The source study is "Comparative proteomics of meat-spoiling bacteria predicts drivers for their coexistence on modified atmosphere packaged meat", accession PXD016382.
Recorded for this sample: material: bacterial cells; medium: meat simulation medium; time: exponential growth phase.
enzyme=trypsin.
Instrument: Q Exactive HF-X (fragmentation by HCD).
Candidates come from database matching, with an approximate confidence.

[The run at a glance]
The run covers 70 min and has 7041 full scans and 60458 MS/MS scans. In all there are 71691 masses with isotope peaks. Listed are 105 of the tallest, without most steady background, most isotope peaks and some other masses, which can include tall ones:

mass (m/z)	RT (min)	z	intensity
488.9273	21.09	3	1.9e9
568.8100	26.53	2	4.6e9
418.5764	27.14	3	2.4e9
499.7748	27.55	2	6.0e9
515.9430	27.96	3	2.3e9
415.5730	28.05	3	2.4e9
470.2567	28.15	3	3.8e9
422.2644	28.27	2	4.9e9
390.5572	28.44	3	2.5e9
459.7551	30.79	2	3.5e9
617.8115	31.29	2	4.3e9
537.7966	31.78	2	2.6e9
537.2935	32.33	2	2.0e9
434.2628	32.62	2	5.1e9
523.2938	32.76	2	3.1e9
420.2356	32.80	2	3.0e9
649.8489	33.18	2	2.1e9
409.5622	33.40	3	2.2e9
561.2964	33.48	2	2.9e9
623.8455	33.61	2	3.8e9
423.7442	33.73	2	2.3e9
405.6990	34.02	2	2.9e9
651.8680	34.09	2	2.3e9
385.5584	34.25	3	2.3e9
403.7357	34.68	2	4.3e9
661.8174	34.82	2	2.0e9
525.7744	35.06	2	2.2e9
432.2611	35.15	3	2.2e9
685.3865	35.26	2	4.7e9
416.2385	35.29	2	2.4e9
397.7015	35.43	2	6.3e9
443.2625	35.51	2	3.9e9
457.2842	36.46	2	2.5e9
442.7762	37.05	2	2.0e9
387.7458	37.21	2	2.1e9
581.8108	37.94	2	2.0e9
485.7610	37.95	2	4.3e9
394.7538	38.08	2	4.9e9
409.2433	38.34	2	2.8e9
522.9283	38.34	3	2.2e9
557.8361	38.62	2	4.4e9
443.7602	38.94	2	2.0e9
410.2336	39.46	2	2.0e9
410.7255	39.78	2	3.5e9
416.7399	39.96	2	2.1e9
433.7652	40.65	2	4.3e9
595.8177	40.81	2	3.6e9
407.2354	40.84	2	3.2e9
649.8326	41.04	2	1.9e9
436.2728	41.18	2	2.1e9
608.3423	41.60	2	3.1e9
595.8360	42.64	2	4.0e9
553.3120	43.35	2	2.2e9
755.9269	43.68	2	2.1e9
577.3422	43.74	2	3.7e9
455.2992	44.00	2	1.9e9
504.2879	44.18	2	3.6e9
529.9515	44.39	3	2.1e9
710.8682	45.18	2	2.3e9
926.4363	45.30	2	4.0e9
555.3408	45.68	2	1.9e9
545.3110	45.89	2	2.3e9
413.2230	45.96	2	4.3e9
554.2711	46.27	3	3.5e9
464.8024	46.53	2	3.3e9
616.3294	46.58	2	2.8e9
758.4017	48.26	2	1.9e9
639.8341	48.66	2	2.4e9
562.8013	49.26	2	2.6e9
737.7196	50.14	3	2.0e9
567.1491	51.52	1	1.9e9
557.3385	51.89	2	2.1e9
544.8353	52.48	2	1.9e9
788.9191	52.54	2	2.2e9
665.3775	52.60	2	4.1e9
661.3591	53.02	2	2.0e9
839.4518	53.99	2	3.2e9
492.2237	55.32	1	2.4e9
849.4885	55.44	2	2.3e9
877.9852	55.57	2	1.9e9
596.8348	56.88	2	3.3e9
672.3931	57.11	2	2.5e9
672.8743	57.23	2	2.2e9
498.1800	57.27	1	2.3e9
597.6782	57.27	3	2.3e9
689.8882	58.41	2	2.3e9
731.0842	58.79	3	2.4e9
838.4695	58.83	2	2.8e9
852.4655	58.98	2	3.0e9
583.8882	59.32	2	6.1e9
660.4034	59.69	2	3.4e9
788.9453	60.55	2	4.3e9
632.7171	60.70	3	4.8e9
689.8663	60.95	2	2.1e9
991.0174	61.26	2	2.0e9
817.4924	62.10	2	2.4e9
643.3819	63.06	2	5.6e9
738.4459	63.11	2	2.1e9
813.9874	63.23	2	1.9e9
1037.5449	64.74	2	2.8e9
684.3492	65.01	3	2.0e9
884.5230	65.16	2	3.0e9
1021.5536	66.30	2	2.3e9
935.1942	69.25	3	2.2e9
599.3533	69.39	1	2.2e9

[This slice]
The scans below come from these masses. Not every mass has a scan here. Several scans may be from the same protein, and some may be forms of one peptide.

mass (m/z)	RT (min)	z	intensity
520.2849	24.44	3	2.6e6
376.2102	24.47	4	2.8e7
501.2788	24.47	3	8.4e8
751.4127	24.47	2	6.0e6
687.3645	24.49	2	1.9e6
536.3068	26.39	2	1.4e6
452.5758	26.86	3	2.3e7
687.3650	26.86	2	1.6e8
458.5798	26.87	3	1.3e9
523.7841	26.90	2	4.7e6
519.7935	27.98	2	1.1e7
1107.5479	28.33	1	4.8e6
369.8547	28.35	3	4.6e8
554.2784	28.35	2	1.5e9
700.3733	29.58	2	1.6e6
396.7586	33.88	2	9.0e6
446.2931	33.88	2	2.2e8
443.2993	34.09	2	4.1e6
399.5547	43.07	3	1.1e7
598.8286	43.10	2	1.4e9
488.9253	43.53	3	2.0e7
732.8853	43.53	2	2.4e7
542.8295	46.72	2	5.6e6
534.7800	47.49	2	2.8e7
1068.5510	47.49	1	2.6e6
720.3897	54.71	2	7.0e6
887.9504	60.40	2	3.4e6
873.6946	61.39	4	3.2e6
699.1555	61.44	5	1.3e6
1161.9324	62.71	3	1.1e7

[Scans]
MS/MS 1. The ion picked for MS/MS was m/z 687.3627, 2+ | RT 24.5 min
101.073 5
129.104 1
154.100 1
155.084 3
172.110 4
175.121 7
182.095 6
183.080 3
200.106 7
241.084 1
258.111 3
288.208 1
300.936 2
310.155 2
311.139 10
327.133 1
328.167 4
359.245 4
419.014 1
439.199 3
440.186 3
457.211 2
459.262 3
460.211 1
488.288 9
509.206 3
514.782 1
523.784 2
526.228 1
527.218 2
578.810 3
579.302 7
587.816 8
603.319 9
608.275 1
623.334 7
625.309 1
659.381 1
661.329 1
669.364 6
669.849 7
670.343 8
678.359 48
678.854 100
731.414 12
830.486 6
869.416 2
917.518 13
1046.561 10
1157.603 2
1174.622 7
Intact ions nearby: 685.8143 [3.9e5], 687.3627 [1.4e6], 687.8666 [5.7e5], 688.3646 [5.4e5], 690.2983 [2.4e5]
Best hit: QAQESVKDEAIR (confidence 99%)
Labelled peaks: 175.121 (y1), 288.208 (y2), 359.245 (y3), 488.288 (y4), 603.319 (y5), 731.414 (y6), 830.486 (y7), 917.518 (y8), 459.262 (y8(2+)), 1046.561 (y9), 523.784 (y9(2+)), 1174.622 (y10), 587.816 (y10(2+)), 623.334 (y11(2+)), 200.106 (b2), 328.167 (b3), 457.211 (b4), 514.782 (y9-18(2+)), 1157.603 (y10-17), 578.810 (y10-18(2+)), 579.302 (y10-17(2+)), 182.095 (b2-18), 183.080 (b2-17), 310.155 (b3-18), 311.139 (b3-17), 439.199 (b4-18), 440.186 (b4-17), 526.228 (b5-18), 527.218 (b5-17), 625.309 (b6-18), 869.416 (b8-17), 101.073 (a1), 172.110 (a2), 678.359 (parent-18(2+)), 678.854 (parent-17(2+)), 258.111 (internal QE)

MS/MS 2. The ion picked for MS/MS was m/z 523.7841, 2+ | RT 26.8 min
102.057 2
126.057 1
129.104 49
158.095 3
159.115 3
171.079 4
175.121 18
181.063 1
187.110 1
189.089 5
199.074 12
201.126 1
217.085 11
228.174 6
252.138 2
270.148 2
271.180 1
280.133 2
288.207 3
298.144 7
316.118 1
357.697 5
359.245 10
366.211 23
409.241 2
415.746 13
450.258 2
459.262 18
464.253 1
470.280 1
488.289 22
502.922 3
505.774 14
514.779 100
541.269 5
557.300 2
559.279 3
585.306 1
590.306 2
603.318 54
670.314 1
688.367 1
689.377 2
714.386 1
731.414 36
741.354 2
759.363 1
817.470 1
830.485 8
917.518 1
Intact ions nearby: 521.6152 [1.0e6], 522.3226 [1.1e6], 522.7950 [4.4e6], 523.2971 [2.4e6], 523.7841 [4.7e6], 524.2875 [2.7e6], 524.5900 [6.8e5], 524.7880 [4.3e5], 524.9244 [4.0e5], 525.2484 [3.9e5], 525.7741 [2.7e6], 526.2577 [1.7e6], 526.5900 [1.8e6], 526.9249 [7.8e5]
Against scan 1, this peptide measures about 327.16 Da lighter. Shared peaks include that scan's y2, y3, y4, y5, y6, y7, y8 and y8(2+).
Best hit: ESVKDEAIR (confidence 99%)
Labelled peaks: 175.121 (y1), 288.207 (y2), 359.245 (y3), 488.289 (y4), 603.318 (y5), 731.414 (y6), 366.211 (y6(2+)), 830.485 (y7), 415.746 (y7(2+)), 917.518 (y8), 459.262 (y8(2+)), 217.085 (b2), 559.279 (b5), 759.363 (b7), 158.095 (y1-17), 271.180 (y2-17), 470.280 (y4-18), 585.306 (y5-18), 714.386 (y6-17), 357.697 (y6-17(2+)), 450.258 (y8-18(2+)), 199.074 (b2-18), 298.144 (b3-18), 541.269 (b5-18), 670.314 (b6-18), 741.354 (b7-18), 102.057 (a1), 189.089 (a2), 514.779 (parent-18(2+)), 159.115 (internal SV-28), 187.110 (internal SV), 228.174 (internal VK), 316.118 (internal DEA)

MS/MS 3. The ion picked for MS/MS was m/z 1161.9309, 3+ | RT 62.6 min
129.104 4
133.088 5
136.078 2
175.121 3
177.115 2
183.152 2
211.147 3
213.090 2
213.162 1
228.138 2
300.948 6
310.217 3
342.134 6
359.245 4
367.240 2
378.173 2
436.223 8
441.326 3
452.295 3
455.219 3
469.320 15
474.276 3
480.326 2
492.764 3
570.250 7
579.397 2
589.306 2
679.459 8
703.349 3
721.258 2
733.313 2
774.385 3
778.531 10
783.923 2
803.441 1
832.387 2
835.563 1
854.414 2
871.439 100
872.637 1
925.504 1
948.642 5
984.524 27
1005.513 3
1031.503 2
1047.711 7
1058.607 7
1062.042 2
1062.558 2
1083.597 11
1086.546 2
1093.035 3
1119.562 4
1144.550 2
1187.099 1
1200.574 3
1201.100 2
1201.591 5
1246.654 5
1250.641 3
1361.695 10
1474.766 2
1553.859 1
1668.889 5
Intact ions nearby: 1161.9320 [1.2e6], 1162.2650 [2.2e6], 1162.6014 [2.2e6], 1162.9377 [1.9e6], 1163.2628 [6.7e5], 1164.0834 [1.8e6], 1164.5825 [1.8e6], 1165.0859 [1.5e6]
Best hit: no reliable match

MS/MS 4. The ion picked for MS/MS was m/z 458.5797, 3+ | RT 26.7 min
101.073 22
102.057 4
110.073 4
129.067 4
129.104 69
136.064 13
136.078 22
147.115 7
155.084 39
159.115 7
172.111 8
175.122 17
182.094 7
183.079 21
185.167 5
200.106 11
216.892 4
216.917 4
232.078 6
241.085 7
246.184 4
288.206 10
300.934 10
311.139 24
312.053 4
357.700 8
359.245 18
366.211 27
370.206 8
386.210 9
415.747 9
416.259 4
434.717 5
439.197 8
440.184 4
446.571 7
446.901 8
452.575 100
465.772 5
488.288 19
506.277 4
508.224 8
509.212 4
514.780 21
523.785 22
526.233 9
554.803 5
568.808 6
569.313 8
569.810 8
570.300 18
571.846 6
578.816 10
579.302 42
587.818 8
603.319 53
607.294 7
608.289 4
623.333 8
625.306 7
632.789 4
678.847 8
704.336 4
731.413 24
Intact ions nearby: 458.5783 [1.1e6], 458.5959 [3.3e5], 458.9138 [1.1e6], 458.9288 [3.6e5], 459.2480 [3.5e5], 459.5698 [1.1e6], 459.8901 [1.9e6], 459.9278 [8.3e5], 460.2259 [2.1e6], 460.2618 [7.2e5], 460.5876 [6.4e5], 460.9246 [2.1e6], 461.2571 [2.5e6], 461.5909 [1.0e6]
The same neutral mass as scan 1, in a different charge state, but 2 min later. Shared peaks include that scan's y2, y3, y4, y5, y6, y9(2+), y10(2+) and y11(2+).
Best hit: QAQESVKDEAIR (confidence 99%)
Labelled peaks: 175.122 (y1), 288.206 (y2), 359.245 (y3), 488.288 (y4), 603.319 (y5), 731.413 (y6), 366.211 (y6(2+)), 415.747 (y7(2+)), 523.785 (y9(2+)), 587.818 (y10(2+)), 623.333 (y11(2+)), 200.106 (b2), 386.210 (b7(2+)), 357.700 (y6-17(2+)), 514.780 (y9-18(2+)), 578.816 (y10-18(2+)), 579.302 (y10-17(2+)), 182.094 (b2-18), 183.079 (b2-17), 311.139 (b3-17), 439.197 (b4-18), 440.184 (b4-17), 526.233 (b5-18), 625.306 (b6-18), 434.717 (b8-18(2+)), 101.073 (a1), 172.111 (a2), 452.575 (parent-18(3+)), 102.057 (imm. E)

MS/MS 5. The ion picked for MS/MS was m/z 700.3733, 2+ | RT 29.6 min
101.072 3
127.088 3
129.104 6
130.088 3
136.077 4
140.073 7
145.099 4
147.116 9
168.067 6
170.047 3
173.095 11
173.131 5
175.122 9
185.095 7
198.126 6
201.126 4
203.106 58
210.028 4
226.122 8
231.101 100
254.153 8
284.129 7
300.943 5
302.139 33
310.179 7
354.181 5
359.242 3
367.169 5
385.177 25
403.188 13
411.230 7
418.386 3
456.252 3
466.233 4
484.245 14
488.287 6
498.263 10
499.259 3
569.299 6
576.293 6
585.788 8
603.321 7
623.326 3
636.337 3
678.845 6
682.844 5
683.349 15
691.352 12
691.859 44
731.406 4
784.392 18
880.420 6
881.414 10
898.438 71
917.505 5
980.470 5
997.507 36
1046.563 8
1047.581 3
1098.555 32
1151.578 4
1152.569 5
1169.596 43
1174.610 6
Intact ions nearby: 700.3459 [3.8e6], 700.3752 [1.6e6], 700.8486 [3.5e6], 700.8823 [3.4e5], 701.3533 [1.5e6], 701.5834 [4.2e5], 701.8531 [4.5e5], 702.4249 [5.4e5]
Compared with scan 4, the neutral mass is about 26.01 Da heavier. The peaks in common include scan 4's y1, y3, y4, y5, y6 and y11(2+). Shifted by that mass: that scan's b2 to 226.122.
Best hit: (+26)-QAQESVKDEAIR (confidence 75%); alternatively other (confidence 25%)
Labelled peaks: 175.122 (y1), 359.242 (y3), 488.287 (y4), 603.321 (y5), 731.406 (y6), 917.505 (y8), 1046.563 (y9), 1174.610 (y10), 623.326 (y11(2+)), 226.122 (b2), 354.181 (b3), 127.088 (a1), 198.126 (a2), 691.352 (parent-18(2+)), 691.859 (parent-17(2+)), 101.072 (imm. Q)

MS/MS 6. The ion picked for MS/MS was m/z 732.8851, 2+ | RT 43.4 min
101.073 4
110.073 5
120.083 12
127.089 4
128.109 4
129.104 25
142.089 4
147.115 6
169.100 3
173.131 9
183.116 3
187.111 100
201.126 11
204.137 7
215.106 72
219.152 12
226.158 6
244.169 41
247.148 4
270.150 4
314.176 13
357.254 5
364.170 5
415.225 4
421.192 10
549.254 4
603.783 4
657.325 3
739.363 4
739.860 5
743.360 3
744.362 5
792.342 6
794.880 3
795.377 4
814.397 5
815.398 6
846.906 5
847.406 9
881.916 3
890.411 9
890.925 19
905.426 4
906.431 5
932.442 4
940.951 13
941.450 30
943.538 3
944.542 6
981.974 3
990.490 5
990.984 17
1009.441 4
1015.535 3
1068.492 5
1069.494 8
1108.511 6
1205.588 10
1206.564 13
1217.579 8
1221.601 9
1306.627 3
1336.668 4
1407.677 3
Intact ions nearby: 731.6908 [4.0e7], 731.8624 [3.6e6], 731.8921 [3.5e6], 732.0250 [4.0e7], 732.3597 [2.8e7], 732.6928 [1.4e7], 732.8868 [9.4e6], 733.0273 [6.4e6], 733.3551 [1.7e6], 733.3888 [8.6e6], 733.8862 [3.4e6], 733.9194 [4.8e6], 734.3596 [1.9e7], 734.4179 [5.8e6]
Best hit: KMAEDGTFEVLPK (confidence 85%); alternatively other (confidence 15%)
Labelled peaks: 147.115 (y1), 244.169 (y2), 357.254 (y3), 1336.668 (y12), 1009.441 (b9), 1108.511 (b10), 1221.601 (b11), 129.104 (y1-18), 226.158 (y2-18), 120.083 (imm. F)

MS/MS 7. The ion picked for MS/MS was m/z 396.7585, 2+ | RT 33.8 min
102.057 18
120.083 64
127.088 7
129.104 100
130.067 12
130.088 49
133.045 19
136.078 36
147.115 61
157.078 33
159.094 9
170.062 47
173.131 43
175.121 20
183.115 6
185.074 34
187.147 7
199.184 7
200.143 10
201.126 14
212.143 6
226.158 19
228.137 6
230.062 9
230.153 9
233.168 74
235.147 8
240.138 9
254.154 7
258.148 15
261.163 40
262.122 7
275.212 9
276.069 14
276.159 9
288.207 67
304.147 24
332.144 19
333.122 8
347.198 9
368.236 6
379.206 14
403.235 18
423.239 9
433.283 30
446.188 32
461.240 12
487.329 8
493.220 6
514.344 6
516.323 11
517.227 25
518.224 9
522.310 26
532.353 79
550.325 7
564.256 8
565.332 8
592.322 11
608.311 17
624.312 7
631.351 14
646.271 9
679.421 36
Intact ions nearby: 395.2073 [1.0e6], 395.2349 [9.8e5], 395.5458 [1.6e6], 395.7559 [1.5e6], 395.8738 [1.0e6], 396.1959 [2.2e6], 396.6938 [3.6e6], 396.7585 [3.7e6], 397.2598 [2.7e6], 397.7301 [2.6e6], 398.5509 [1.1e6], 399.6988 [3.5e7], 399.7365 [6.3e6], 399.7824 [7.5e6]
Best hit: LFVGTKK (confidence 98%)
Labelled peaks: 147.115 (y1), 275.212 (y2), 433.283 (y4), 532.353 (y5), 679.421 (y6), 261.163 (b2), 129.104 (y1-18), 130.088 (y1-17), 514.344 (y5-18), 233.168 (a2), 240.138 (internal VGT-18), 258.148 (internal VGT), 120.083 (imm. F)

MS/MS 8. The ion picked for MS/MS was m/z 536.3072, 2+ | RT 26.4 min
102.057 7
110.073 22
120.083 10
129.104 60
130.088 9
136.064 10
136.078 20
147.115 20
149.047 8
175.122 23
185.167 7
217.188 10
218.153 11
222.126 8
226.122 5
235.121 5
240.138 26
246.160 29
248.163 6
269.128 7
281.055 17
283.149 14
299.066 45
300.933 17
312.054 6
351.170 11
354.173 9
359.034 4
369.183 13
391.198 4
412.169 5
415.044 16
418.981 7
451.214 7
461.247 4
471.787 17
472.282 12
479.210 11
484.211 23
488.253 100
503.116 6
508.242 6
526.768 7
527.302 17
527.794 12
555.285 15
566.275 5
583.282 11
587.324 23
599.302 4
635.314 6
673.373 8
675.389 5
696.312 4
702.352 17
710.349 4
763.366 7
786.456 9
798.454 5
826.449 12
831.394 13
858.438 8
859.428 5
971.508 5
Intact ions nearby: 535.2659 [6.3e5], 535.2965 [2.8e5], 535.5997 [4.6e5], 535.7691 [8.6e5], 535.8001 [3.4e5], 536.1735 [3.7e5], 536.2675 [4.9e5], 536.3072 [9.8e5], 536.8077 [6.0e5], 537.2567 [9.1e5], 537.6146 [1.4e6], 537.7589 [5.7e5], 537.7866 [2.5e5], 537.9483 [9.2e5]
Best hit: ERIAVQEAR (confidence 80%); alternatively other (confidence 20%)
Labelled peaks: 175.122 (y1), 246.160 (y2), 673.373 (y6), 786.456 (y7), 471.787 (y8(2+)), 826.449 (b7), 269.128 (b2-17), 102.057 (a1), 798.454 (a7), 527.302 (parent-18(2+)), 527.794 (parent-17(2+))

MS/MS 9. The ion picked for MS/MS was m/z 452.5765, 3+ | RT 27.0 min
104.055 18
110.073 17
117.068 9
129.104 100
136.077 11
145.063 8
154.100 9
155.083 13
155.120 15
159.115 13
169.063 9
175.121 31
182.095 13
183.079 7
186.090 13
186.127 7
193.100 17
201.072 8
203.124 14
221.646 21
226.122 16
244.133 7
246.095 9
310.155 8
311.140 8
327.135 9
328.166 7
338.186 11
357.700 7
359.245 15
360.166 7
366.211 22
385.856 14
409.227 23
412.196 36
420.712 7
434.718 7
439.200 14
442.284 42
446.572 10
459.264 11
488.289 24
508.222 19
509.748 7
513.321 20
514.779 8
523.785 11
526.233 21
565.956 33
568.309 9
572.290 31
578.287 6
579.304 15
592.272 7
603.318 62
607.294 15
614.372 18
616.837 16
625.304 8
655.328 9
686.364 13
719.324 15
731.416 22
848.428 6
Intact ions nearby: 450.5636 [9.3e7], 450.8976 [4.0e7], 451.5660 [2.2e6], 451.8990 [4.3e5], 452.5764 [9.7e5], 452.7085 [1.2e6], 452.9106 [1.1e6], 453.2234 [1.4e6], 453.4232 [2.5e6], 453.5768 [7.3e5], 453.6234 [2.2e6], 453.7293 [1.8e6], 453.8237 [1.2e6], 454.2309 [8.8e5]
Against scan 1, the neutral mass is about 18.00 Da lighter. The peaks in common include scan 1's b3, y1, y3, y4, y5, y6 and y8(2+). Moved by the same mass, divided by the ion's charge: scan 1's b4 to 439.200, y9(2+) to 514.779.
Best hit: QAQE(-h2o)SVKDEAIR (confidence 80%); alternatively QAQES(-h2o)VKDEAIR (confidence 10%)
Same sequence; the site is what is uncertain.
Labelled peaks (top candidate): 175.121 (y1), 359.245 (y3), 488.289 (y4), 603.318 (y5), 731.416 (y6), 366.211 (y6(2+)), 459.264 (y8(2+)), 514.779 (y9(2+)), 328.166 (b3), 439.200 (b4), 526.233 (b5), 625.304 (b6), 434.718 (b8(2+)), 357.700 (y6-17(2+)), 182.095 (b2-18), 183.079 (b2-17), 310.155 (b3-18), 311.140 (b3-17), 508.222 (b5-18), 607.294 (b6-18), 446.572 (parent-18(3+)), 327.135 (internal QE(-h2o)S)

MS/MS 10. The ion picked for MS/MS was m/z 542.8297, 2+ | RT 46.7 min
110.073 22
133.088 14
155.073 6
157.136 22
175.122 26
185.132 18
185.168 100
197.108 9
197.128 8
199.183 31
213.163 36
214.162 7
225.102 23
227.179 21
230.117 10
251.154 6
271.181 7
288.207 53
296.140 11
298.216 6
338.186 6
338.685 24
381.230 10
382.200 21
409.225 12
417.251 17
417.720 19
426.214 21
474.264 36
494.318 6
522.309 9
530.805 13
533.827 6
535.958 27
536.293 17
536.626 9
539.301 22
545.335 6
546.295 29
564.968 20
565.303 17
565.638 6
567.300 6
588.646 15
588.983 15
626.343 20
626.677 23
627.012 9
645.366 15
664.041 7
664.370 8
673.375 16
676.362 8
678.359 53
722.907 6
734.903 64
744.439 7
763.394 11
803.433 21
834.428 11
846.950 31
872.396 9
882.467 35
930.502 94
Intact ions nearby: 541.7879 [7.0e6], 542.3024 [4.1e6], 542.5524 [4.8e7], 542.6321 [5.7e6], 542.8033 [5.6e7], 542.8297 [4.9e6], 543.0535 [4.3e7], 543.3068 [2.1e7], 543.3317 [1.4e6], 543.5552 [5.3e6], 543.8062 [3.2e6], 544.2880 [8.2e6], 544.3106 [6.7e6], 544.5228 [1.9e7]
Best hit: QIQAVLDGIK (confidence 60%); alternatively other (confidence 40%)
Labelled peaks: 545.335 (y5), 522.309 (b5-18), 533.827 (parent-18(2+))

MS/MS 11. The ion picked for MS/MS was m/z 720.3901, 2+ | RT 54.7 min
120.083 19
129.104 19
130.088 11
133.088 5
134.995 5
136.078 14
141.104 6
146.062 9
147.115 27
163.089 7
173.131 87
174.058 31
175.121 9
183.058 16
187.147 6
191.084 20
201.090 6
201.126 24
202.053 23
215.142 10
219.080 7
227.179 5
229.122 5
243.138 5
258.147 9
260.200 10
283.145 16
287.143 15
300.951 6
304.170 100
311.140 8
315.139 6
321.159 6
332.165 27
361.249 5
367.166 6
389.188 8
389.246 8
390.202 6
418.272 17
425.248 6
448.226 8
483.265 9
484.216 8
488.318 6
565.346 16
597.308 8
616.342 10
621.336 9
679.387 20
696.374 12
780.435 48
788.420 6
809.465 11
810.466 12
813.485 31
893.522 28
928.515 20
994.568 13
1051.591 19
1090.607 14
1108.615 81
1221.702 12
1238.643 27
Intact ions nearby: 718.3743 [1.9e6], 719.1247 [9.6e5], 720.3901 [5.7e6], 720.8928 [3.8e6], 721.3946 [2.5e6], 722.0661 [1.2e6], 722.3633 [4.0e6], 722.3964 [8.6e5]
Best hit: W(diox)LGGTLTNFGTIK (confidence 90%)
Labelled peaks: 147.115 (y1), 260.200 (y2), 361.249 (y3), 418.272 (y4), 565.346 (y5), 679.387 (y6), 780.435 (y7), 893.522 (y8), 994.568 (y9), 1051.591 (y10), 1108.615 (y11), 1221.702 (y12), 332.165 (b2), 389.188 (b3), 129.104 (y1-18), 130.088 (y1-17), 1090.607 (y11-18), 191.084 (a1), 304.170 (a2), 187.147 (internal TL-28), 215.142 (internal TL), 120.083 (imm. F)

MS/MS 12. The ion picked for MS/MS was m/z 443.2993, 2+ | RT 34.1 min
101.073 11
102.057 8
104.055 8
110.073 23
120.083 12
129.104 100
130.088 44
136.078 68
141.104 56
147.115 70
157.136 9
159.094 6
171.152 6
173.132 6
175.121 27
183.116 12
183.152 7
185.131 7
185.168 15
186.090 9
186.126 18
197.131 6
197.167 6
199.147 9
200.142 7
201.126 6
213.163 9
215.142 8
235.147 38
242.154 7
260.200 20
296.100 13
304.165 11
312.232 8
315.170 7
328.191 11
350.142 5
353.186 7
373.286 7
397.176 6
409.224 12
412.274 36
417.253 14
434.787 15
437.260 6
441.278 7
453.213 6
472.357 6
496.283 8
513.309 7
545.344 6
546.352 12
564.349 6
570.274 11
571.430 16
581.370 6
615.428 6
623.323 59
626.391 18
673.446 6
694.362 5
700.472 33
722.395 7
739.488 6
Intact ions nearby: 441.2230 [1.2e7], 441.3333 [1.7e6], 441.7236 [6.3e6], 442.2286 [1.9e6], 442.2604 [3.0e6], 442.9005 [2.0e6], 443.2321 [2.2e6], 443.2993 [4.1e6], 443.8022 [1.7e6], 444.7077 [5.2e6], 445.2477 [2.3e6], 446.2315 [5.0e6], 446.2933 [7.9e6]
Best hit: (cam)-KEVVLLK (confidence 60%); alternatively K(cam)EVVLLK (confidence 30%)
Same sequence; the site is what is uncertain.
Labelled peaks (top candidate): 147.115 (y1), 260.200 (y2), 373.286 (y3), 472.357 (y4), 571.430 (y5), 700.472 (y6), 186.126 (b1), 315.170 (b2), 513.309 (b4), 626.391 (b5), 739.488 (b6), 129.104 (y1-18), 130.088 (y1-17), 496.283 (b4-17), 434.787 (parent-17(2+)), 312.232 (internal VVL), 328.191 (internal EVV), 441.278 (internal EVVL), 102.057 (imm. E)

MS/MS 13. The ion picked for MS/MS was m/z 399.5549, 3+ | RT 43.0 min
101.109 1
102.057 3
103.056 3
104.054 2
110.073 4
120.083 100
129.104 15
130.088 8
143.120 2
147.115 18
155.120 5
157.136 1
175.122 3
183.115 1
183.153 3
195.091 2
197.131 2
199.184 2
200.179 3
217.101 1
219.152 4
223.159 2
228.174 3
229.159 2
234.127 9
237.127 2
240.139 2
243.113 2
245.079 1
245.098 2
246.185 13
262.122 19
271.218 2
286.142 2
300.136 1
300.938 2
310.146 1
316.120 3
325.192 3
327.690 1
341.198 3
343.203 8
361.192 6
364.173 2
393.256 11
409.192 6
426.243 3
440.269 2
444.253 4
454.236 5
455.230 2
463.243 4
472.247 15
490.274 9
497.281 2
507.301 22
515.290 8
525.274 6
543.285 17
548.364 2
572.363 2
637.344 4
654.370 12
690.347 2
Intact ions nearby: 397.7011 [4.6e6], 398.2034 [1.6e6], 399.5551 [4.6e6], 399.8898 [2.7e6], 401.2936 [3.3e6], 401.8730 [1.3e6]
Best hit: KVDEAFNFVK (confidence 99%)
Labelled peaks: 147.115 (y1), 246.185 (y2), 393.256 (y3), 197.131 (y3(2+)), 507.301 (y4), 654.370 (y5), 327.690 (y5(2+)), 228.174 (b2), 343.203 (b3), 472.247 (b4), 543.285 (b5), 129.104 (y1-18), 130.088 (y1-17), 229.159 (y2-17), 490.274 (y4-17), 637.344 (y5-17), 325.192 (b3-18), 454.236 (b4-18), 525.274 (b5-18), 101.109 (a1), 200.179 (a2), 444.253 (a4), 515.290 (a5), 234.127 (internal FN-28), 245.079 (internal DE), 262.122 (internal FN), 316.120 (internal DEA), 361.192 (internal NFV), 409.192 (internal FNF), 102.057 (imm. E), 120.083 (imm. F)

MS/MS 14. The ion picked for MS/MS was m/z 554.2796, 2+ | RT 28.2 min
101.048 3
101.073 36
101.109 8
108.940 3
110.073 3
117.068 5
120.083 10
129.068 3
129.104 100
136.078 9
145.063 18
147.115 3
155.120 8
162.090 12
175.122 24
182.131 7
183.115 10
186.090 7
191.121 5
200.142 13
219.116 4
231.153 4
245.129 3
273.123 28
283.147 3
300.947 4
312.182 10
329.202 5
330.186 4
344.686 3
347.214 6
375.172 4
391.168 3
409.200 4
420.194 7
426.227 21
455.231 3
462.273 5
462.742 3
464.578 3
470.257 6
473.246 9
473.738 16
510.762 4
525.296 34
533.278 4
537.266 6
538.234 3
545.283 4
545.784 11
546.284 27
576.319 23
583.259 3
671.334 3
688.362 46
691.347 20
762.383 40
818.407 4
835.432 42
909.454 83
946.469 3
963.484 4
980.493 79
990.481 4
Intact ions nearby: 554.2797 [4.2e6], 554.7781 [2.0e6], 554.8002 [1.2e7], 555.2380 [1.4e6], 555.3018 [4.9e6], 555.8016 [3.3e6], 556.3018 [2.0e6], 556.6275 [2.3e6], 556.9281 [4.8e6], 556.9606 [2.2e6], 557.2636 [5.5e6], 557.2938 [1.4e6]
Best hit: SGQFYVNHR (confidence 99%)
Labelled peaks: 175.122 (y1), 312.182 (y2), 426.227 (y3), 525.296 (y4), 688.362 (y5), 344.686 (y5(2+)), 835.432 (y6), 510.762 (y8(2+)), 145.063 (b2), 273.123 (b3), 420.194 (b4), 583.259 (b5), 409.200 (y3-17), 671.334 (y5-17), 818.407 (y6-17), 946.469 (y7-17), 473.738 (y7-17(2+)), 117.068 (a2), 245.129 (a3), 101.073 (imm. Q), 110.073 (imm. H), 120.083 (imm. F), 136.078 (imm. Y)
Likely co-fragmented peptide: KAFADNSSLR (2+, m/z 554.80): 200.142 (b2), 347.214 (b3), 462.273 (y4), 533.278 (b5), 576.319 (y5), 691.347 (y6), 762.383 (y7), 909.454 (y8), 980.493 (y9)

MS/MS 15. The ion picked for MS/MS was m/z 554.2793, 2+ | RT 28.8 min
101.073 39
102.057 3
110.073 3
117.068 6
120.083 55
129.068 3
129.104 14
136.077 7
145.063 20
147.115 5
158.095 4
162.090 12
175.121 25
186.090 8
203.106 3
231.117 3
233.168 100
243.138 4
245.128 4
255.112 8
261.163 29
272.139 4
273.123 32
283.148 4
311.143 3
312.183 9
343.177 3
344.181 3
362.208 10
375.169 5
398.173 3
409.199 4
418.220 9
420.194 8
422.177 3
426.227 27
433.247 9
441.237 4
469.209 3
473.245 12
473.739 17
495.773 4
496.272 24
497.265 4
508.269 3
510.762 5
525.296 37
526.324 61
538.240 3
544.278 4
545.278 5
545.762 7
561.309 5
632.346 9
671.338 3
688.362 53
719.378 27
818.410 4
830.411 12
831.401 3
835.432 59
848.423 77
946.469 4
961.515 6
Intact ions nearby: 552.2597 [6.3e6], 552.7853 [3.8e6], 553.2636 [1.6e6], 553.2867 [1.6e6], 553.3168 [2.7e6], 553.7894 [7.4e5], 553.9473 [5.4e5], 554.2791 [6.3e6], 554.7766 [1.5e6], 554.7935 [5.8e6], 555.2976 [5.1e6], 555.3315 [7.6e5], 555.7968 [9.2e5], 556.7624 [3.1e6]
Same precursor as scan 14. Recurring here: that scan's b4, y1, y2, y3, y4, y5, y6 and y8(2+).
Best hit: SGQFYVNHR (confidence 99%)
Labelled peaks: 175.121 (y1), 312.183 (y2), 426.227 (y3), 525.296 (y4), 688.362 (y5), 835.432 (y6), 418.220 (y6(2+)), 510.762 (y8(2+)), 145.063 (b2), 273.123 (b3), 420.194 (b4), 158.095 (y1-17), 409.199 (y3-17), 508.269 (y4-17), 671.338 (y5-17), 818.410 (y6-17), 946.469 (y7-17), 473.739 (y7-17(2+)), 255.112 (b3-18), 117.068 (a2), 245.128 (a3), 545.278 (parent-18(2+)), 545.762 (parent-17(2+)), 186.090 (internal GQ), 283.148 (internal FY-28), 311.143 (internal FY), 101.073 (imm. Q), 110.073 (imm. H), 120.083 (imm. F), 136.077 (imm. Y)
Likely co-fragmented peptide: FIESAQATNK (2+, m/z 554.79): 147.115 (y1), 261.163 (b2), 362.208 (y3), 433.247 (y4), 561.309 (y5), 632.346 (y6), 719.378 (y7), 848.423 (b8), 961.515 (y9)

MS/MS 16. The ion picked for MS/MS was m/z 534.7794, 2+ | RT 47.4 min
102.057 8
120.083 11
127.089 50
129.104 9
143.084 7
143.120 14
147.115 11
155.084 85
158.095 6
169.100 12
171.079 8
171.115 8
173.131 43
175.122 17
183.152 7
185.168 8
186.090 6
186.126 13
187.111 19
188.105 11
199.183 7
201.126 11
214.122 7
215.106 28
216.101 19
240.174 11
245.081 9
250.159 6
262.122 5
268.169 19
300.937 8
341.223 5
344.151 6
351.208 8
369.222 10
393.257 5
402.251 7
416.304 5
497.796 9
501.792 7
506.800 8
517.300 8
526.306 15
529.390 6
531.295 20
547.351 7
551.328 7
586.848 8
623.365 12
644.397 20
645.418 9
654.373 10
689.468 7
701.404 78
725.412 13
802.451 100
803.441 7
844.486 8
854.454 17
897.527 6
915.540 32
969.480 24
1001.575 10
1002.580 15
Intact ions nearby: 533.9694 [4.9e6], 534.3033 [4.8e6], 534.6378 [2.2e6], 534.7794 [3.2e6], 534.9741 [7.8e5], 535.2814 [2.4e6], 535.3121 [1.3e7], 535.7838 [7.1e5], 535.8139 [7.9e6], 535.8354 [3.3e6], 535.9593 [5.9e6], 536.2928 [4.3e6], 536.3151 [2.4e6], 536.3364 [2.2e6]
Compared with scan 13, this peptide measures about 128.10 Da lighter. Recurring here: that scan's y1, y3 and y5. Moved by the same mass: scan 13's b3 to 215.106 (b2 here), b4 to 344.151 (b3 here).
Best hit: VDEAFNFVK (confidence 90%)
Labelled peaks: 147.115 (y1), 393.257 (y3), 654.373 (y5), 725.412 (y6), 854.454 (y7), 969.480 (y8), 215.106 (b2), 344.151 (b3), 129.104 (y1-18), 187.111 (a2), 102.057 (imm. E), 120.083 (imm. F)
Likely co-fragmented peptide: GPLTGLENIR (2+, m/z 535.31): 155.084 (b2), 175.122 (y1), 268.169 (b3), 369.222 (b4), 402.251 (y3), 531.295 (y4), 701.404 (y6), 802.451 (y7), 915.540 (y8)

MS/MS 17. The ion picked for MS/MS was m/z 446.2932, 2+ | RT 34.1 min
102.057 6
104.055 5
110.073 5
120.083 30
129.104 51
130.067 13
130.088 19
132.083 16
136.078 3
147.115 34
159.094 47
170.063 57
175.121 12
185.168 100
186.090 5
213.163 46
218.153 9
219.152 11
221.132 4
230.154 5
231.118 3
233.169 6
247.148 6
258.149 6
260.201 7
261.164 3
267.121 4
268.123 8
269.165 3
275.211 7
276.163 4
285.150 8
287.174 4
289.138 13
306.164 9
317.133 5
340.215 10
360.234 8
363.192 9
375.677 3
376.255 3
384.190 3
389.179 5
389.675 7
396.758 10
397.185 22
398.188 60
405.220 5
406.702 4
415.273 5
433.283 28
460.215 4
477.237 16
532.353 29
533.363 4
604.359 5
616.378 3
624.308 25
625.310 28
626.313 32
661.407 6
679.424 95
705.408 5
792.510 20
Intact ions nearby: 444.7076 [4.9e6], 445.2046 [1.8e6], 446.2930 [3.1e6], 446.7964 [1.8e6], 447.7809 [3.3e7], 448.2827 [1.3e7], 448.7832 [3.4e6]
Against scan 7, this peptide measures about 99.07 Da heavier. The two peak together, so the shorter may have broken off the longer in the ion source. Recurring here: scan 7's y1, y2, y4, y5 and y6. Moved by the same mass: scan 7's b2 to 360.234 (b3 here).
Best hit: VLFVGTKK (confidence 99%)
Labelled peaks: 147.115 (y1), 275.211 (y2), 433.283 (y4), 532.353 (y5), 679.424 (y6), 340.215 (y6(2+)), 792.510 (y7), 396.758 (y7(2+)), 213.163 (b2), 360.234 (b3), 129.104 (y1-18), 130.088 (y1-17), 415.273 (y4-18), 661.407 (y6-18), 185.168 (a2), 219.152 (internal FV-28), 230.154 (internal TK), 233.169 (internal LF-28), 247.148 (internal FV), 258.149 (internal VGT), 261.164 (internal LF), 269.165 (internal GTK-18), 287.174 (internal GTK), 405.220 (internal FVGT), 120.083 (imm. F)

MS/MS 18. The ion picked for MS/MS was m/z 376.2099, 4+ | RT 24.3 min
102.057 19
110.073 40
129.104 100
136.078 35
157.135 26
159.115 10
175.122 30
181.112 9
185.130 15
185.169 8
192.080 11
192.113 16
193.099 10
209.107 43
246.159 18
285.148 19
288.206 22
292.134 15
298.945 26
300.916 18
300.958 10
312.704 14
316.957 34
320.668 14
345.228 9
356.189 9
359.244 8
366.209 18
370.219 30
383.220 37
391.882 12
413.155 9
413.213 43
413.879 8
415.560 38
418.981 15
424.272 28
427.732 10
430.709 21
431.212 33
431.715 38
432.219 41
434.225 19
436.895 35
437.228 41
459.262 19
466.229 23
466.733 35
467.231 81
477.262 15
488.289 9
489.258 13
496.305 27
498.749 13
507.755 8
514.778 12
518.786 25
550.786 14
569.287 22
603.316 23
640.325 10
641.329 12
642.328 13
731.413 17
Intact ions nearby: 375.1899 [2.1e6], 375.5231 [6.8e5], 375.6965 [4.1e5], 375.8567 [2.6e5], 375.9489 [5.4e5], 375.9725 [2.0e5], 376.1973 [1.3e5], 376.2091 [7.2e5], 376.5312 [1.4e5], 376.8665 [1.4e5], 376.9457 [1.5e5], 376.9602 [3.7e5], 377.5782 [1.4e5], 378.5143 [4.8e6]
Compared with scan 4, the neutral mass is about 128.09 Da heavier. Shared peaks include that scan's y1, y2, y3, y4, y5, y6 and y6(2+).
Best hit: KQAQESVKDEAIR (confidence 90%)
Labelled peaks: 175.122 (y1), 288.206 (y2), 359.244 (y3), 488.289 (y4), 603.316 (y5), 731.413 (y6), 366.209 (y6(2+)), 459.262 (y8(2+)), 514.778 (y9-18(2+)), 102.057 (imm. E)

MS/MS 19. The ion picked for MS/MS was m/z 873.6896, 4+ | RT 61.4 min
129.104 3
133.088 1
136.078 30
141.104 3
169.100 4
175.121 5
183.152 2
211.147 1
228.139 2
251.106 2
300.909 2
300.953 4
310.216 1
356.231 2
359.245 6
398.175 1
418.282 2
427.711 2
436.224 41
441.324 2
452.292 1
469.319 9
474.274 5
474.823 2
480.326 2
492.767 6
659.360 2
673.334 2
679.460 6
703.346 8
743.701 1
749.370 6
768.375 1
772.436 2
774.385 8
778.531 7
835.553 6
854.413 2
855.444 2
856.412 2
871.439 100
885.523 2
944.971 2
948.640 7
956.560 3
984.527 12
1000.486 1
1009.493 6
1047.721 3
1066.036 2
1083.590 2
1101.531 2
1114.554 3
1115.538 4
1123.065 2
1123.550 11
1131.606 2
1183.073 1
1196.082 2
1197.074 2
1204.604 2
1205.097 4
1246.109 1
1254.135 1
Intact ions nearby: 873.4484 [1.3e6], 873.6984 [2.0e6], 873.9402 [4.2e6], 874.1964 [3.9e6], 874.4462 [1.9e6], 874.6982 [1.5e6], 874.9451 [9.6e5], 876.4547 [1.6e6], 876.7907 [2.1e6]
Best hit: KLNIPIVGIVDTNC(cam)DPDEIDYVIPANDDAIR plus an aluminium ion in place of three protons (+23.958 Da), site not determined (confidence 90%)
Labelled peaks: 175.121 (y1), 359.245 (y3), 474.274 (y4), 703.346 (y6), 774.385 (y7), 871.439 (y8), 436.224 (y8(2+)), 984.527 (y9), 492.767 (y9(2+)), 1083.590 (y10), 356.231 (b3), 469.319 (b4), 679.460 (b6), 778.531 (b7), 835.553 (b8), 418.282 (b8(2+)), 948.640 (b9), 474.823 (b9(2+)), 944.971 (b17(2+)), 1009.493 (b18(2+)), 1066.036 (b19(2+)), 1123.550 (b20(2+)), 854.413 (y8-17), 427.711 (y8-17(2+)), 452.292 (b4-17), 1000.486 (b18-18(2+)), 1114.554 (b20-18(2+)), 1196.082 (b21-18(2+)), 1246.109 (b22-17(2+)), 441.324 (a4), 141.104 (internal PA-28), 169.100 (internal PA), 183.152 (internal IP-28), 211.147 (internal IP), 228.139 (internal LN), 310.216 (internal PIV), 398.175 (internal PAND), 480.326 (internal PIVGI), 136.078 (imm. Y)

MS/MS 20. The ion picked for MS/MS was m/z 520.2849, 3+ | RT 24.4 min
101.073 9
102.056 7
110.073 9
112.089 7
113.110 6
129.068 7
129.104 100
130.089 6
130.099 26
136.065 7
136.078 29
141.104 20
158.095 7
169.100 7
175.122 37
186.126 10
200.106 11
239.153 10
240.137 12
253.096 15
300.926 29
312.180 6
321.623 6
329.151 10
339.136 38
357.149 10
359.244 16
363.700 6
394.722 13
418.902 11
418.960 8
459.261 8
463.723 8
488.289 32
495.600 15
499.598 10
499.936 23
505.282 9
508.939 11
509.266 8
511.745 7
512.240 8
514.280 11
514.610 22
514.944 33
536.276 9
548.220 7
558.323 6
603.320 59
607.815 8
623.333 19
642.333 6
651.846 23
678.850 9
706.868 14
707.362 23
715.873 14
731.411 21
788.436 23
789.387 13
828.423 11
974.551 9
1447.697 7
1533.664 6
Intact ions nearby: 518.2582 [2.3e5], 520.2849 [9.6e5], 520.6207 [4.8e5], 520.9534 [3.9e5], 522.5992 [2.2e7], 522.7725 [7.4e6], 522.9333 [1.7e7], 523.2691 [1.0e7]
Against scan 18, this peptide measures about 57.02 Da heavier. Recurring here: that scan's y1, y3, y4, y5, y6 and y8(2+).
Best hit: KQAQE(cam)SVKDEAIR (confidence 55%); alternatively KQAQESVK(cam)DEAIR (confidence 15%); alternatively other (confidence 30%)
Same sequence; the site is what is uncertain.
Labelled peaks (top candidate): 175.122 (y1), 359.244 (y3), 488.289 (y4), 603.320 (y5), 731.411 (y6), 459.261 (y8(2+)), 651.846 (y11(2+)), 715.873 (y12(2+)), 642.333 (b5), 828.423 (b7), 536.276 (b9(2+)), 158.095 (y1-17), 607.815 (y10-17(2+)), 706.868 (y12-18(2+)), 707.362 (y12-17(2+)), 239.153 (b2-18), 240.137 (b2-17), 514.280 (parent-18(3+)), 514.610 (parent-17(3+)), 101.073 (imm. Q), 102.056 (imm. E), 112.089 (imm. R-17), 514.944 (parent-17(3+) 13C)

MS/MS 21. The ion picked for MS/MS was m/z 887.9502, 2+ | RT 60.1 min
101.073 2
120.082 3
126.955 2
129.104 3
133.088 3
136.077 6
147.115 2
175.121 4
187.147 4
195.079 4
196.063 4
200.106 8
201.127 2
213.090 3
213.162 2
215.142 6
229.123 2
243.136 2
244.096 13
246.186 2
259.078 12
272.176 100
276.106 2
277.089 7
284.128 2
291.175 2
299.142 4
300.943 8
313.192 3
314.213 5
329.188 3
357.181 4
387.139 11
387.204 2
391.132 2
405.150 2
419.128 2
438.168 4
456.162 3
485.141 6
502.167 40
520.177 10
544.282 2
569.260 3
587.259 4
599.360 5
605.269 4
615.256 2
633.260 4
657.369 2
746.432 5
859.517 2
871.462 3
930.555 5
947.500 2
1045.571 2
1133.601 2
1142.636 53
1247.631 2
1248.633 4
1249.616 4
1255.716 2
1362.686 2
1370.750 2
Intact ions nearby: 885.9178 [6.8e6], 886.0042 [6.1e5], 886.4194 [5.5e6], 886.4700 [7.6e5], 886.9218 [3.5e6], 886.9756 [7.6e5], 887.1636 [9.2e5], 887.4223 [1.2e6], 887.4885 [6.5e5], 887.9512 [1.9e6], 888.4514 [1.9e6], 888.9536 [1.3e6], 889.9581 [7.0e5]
Best hit: EM(ox)QDIPDALFIVDPR (confidence 99%)
Labelled peaks: 175.121 (y1), 272.176 (y2), 387.204 (y3), 599.360 (y5), 746.432 (y6), 859.517 (y7), 930.555 (y8), 1045.571 (y9), 1142.636 (y10), 1255.716 (y11), 1370.750 (y12), 277.089 (b2), 405.150 (b3), 520.177 (b4), 633.260 (b5), 213.090 (b2-64), 259.078 (b2-18), 387.139 (b3-18), 502.167 (b4-18), 569.260 (b5-64), 615.256 (b5-18), 605.269 (a5), 201.127 (internal DI-28), 213.162 (internal IV), 229.123 (internal DI), 244.096 (internal QD), 276.106 (internal M(ox)Q), 284.128 (internal PDA), 357.181 (internal QDI), 391.132 (internal M(ox)QD), 544.282 (internal PDALF), 657.369 (internal PDALFI), 101.073 (imm. Q), 120.082 (imm. F)

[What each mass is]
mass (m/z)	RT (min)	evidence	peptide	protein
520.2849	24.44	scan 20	KQAQE(cam)SVKDEAIR (uncertain)	rpsB, if the peptide is right
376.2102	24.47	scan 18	KQAQESVKDEAIR	rpsB
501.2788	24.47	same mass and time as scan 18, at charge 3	KQAQESVKDEAIR	rpsB
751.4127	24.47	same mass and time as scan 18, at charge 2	KQAQESVKDEAIR	rpsB
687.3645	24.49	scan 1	QAQESVKDEAIR	rpsB
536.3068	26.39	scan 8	ERIAVQEAR (uncertain)	rpsB, if the peptide is right
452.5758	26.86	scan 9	QAQE(-h2o)SVKDEAIR (site uncertain)	rpsB
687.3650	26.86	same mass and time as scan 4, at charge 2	QAQESVKDEAIR	rpsB
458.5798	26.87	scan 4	QAQESVKDEAIR	rpsB
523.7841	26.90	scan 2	ESVKDEAIR	rpsB
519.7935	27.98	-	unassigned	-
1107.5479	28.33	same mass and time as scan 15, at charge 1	SGQFYVNHR	rpsB
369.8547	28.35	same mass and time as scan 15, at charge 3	SGQFYVNHR	rpsB
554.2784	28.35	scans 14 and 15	SGQFYVNHR	rpsB
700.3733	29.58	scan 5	(+26)-QAQESVKDEAIR (uncertain)	rpsB, if the peptide is right
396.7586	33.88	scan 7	LFVGTKK	rpsB
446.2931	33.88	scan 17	VLFVGTKK	rpsB
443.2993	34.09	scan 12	(cam)-KEVVLLK (site uncertain)	rpsB
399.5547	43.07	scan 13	KVDEAFNFVK	rpsB
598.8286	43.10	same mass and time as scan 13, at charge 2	KVDEAFNFVK	rpsB
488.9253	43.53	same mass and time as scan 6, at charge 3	KMAEDGTFEVLPK	rpsB
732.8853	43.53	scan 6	KMAEDGTFEVLPK	rpsB
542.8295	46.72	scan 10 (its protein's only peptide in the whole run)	QIQAVLDGIK (uncertain)	DUF1798 domain-containing protein (A0A1D2K9D3), if the peptide is right (rests on one peptide)
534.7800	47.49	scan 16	VDEAFNFVK	rpsB
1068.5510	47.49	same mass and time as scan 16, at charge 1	VDEAFNFVK	rpsB
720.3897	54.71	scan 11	W(diox)LGGTLTNFGTIK	rpsB
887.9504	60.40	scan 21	EM(ox)QDIPDALFIVDPR	rpsB
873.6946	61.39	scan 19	KLNIPIVGIVDTNC(cam)DPDEIDYVIPANDDAIR with an aluminium ion in place of three protons (+23.958 Da); the site is not settled	rpsB
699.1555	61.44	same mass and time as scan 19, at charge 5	KLNIPIVGIVDTNC(cam)DPDEIDYVIPANDDAIR with an aluminium ion in place of three protons (+23.958 Da); the site is not settled	rpsB
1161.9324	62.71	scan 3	unassigned	-

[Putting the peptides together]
- Scans 1, 2, 4, 6, 7, 9, 11, 12, 13, 14, 15, 16, 17, 18, 19 and 21: 13 peptides of Small ribosomal subunit protein uS2 (rpsB, A0A1D2K665). These scans cover residues 49-58, 67-108, 119-138, 153-167 and 178-208 of its 243 residues. Scans 5, 8 and 20 may belong here too.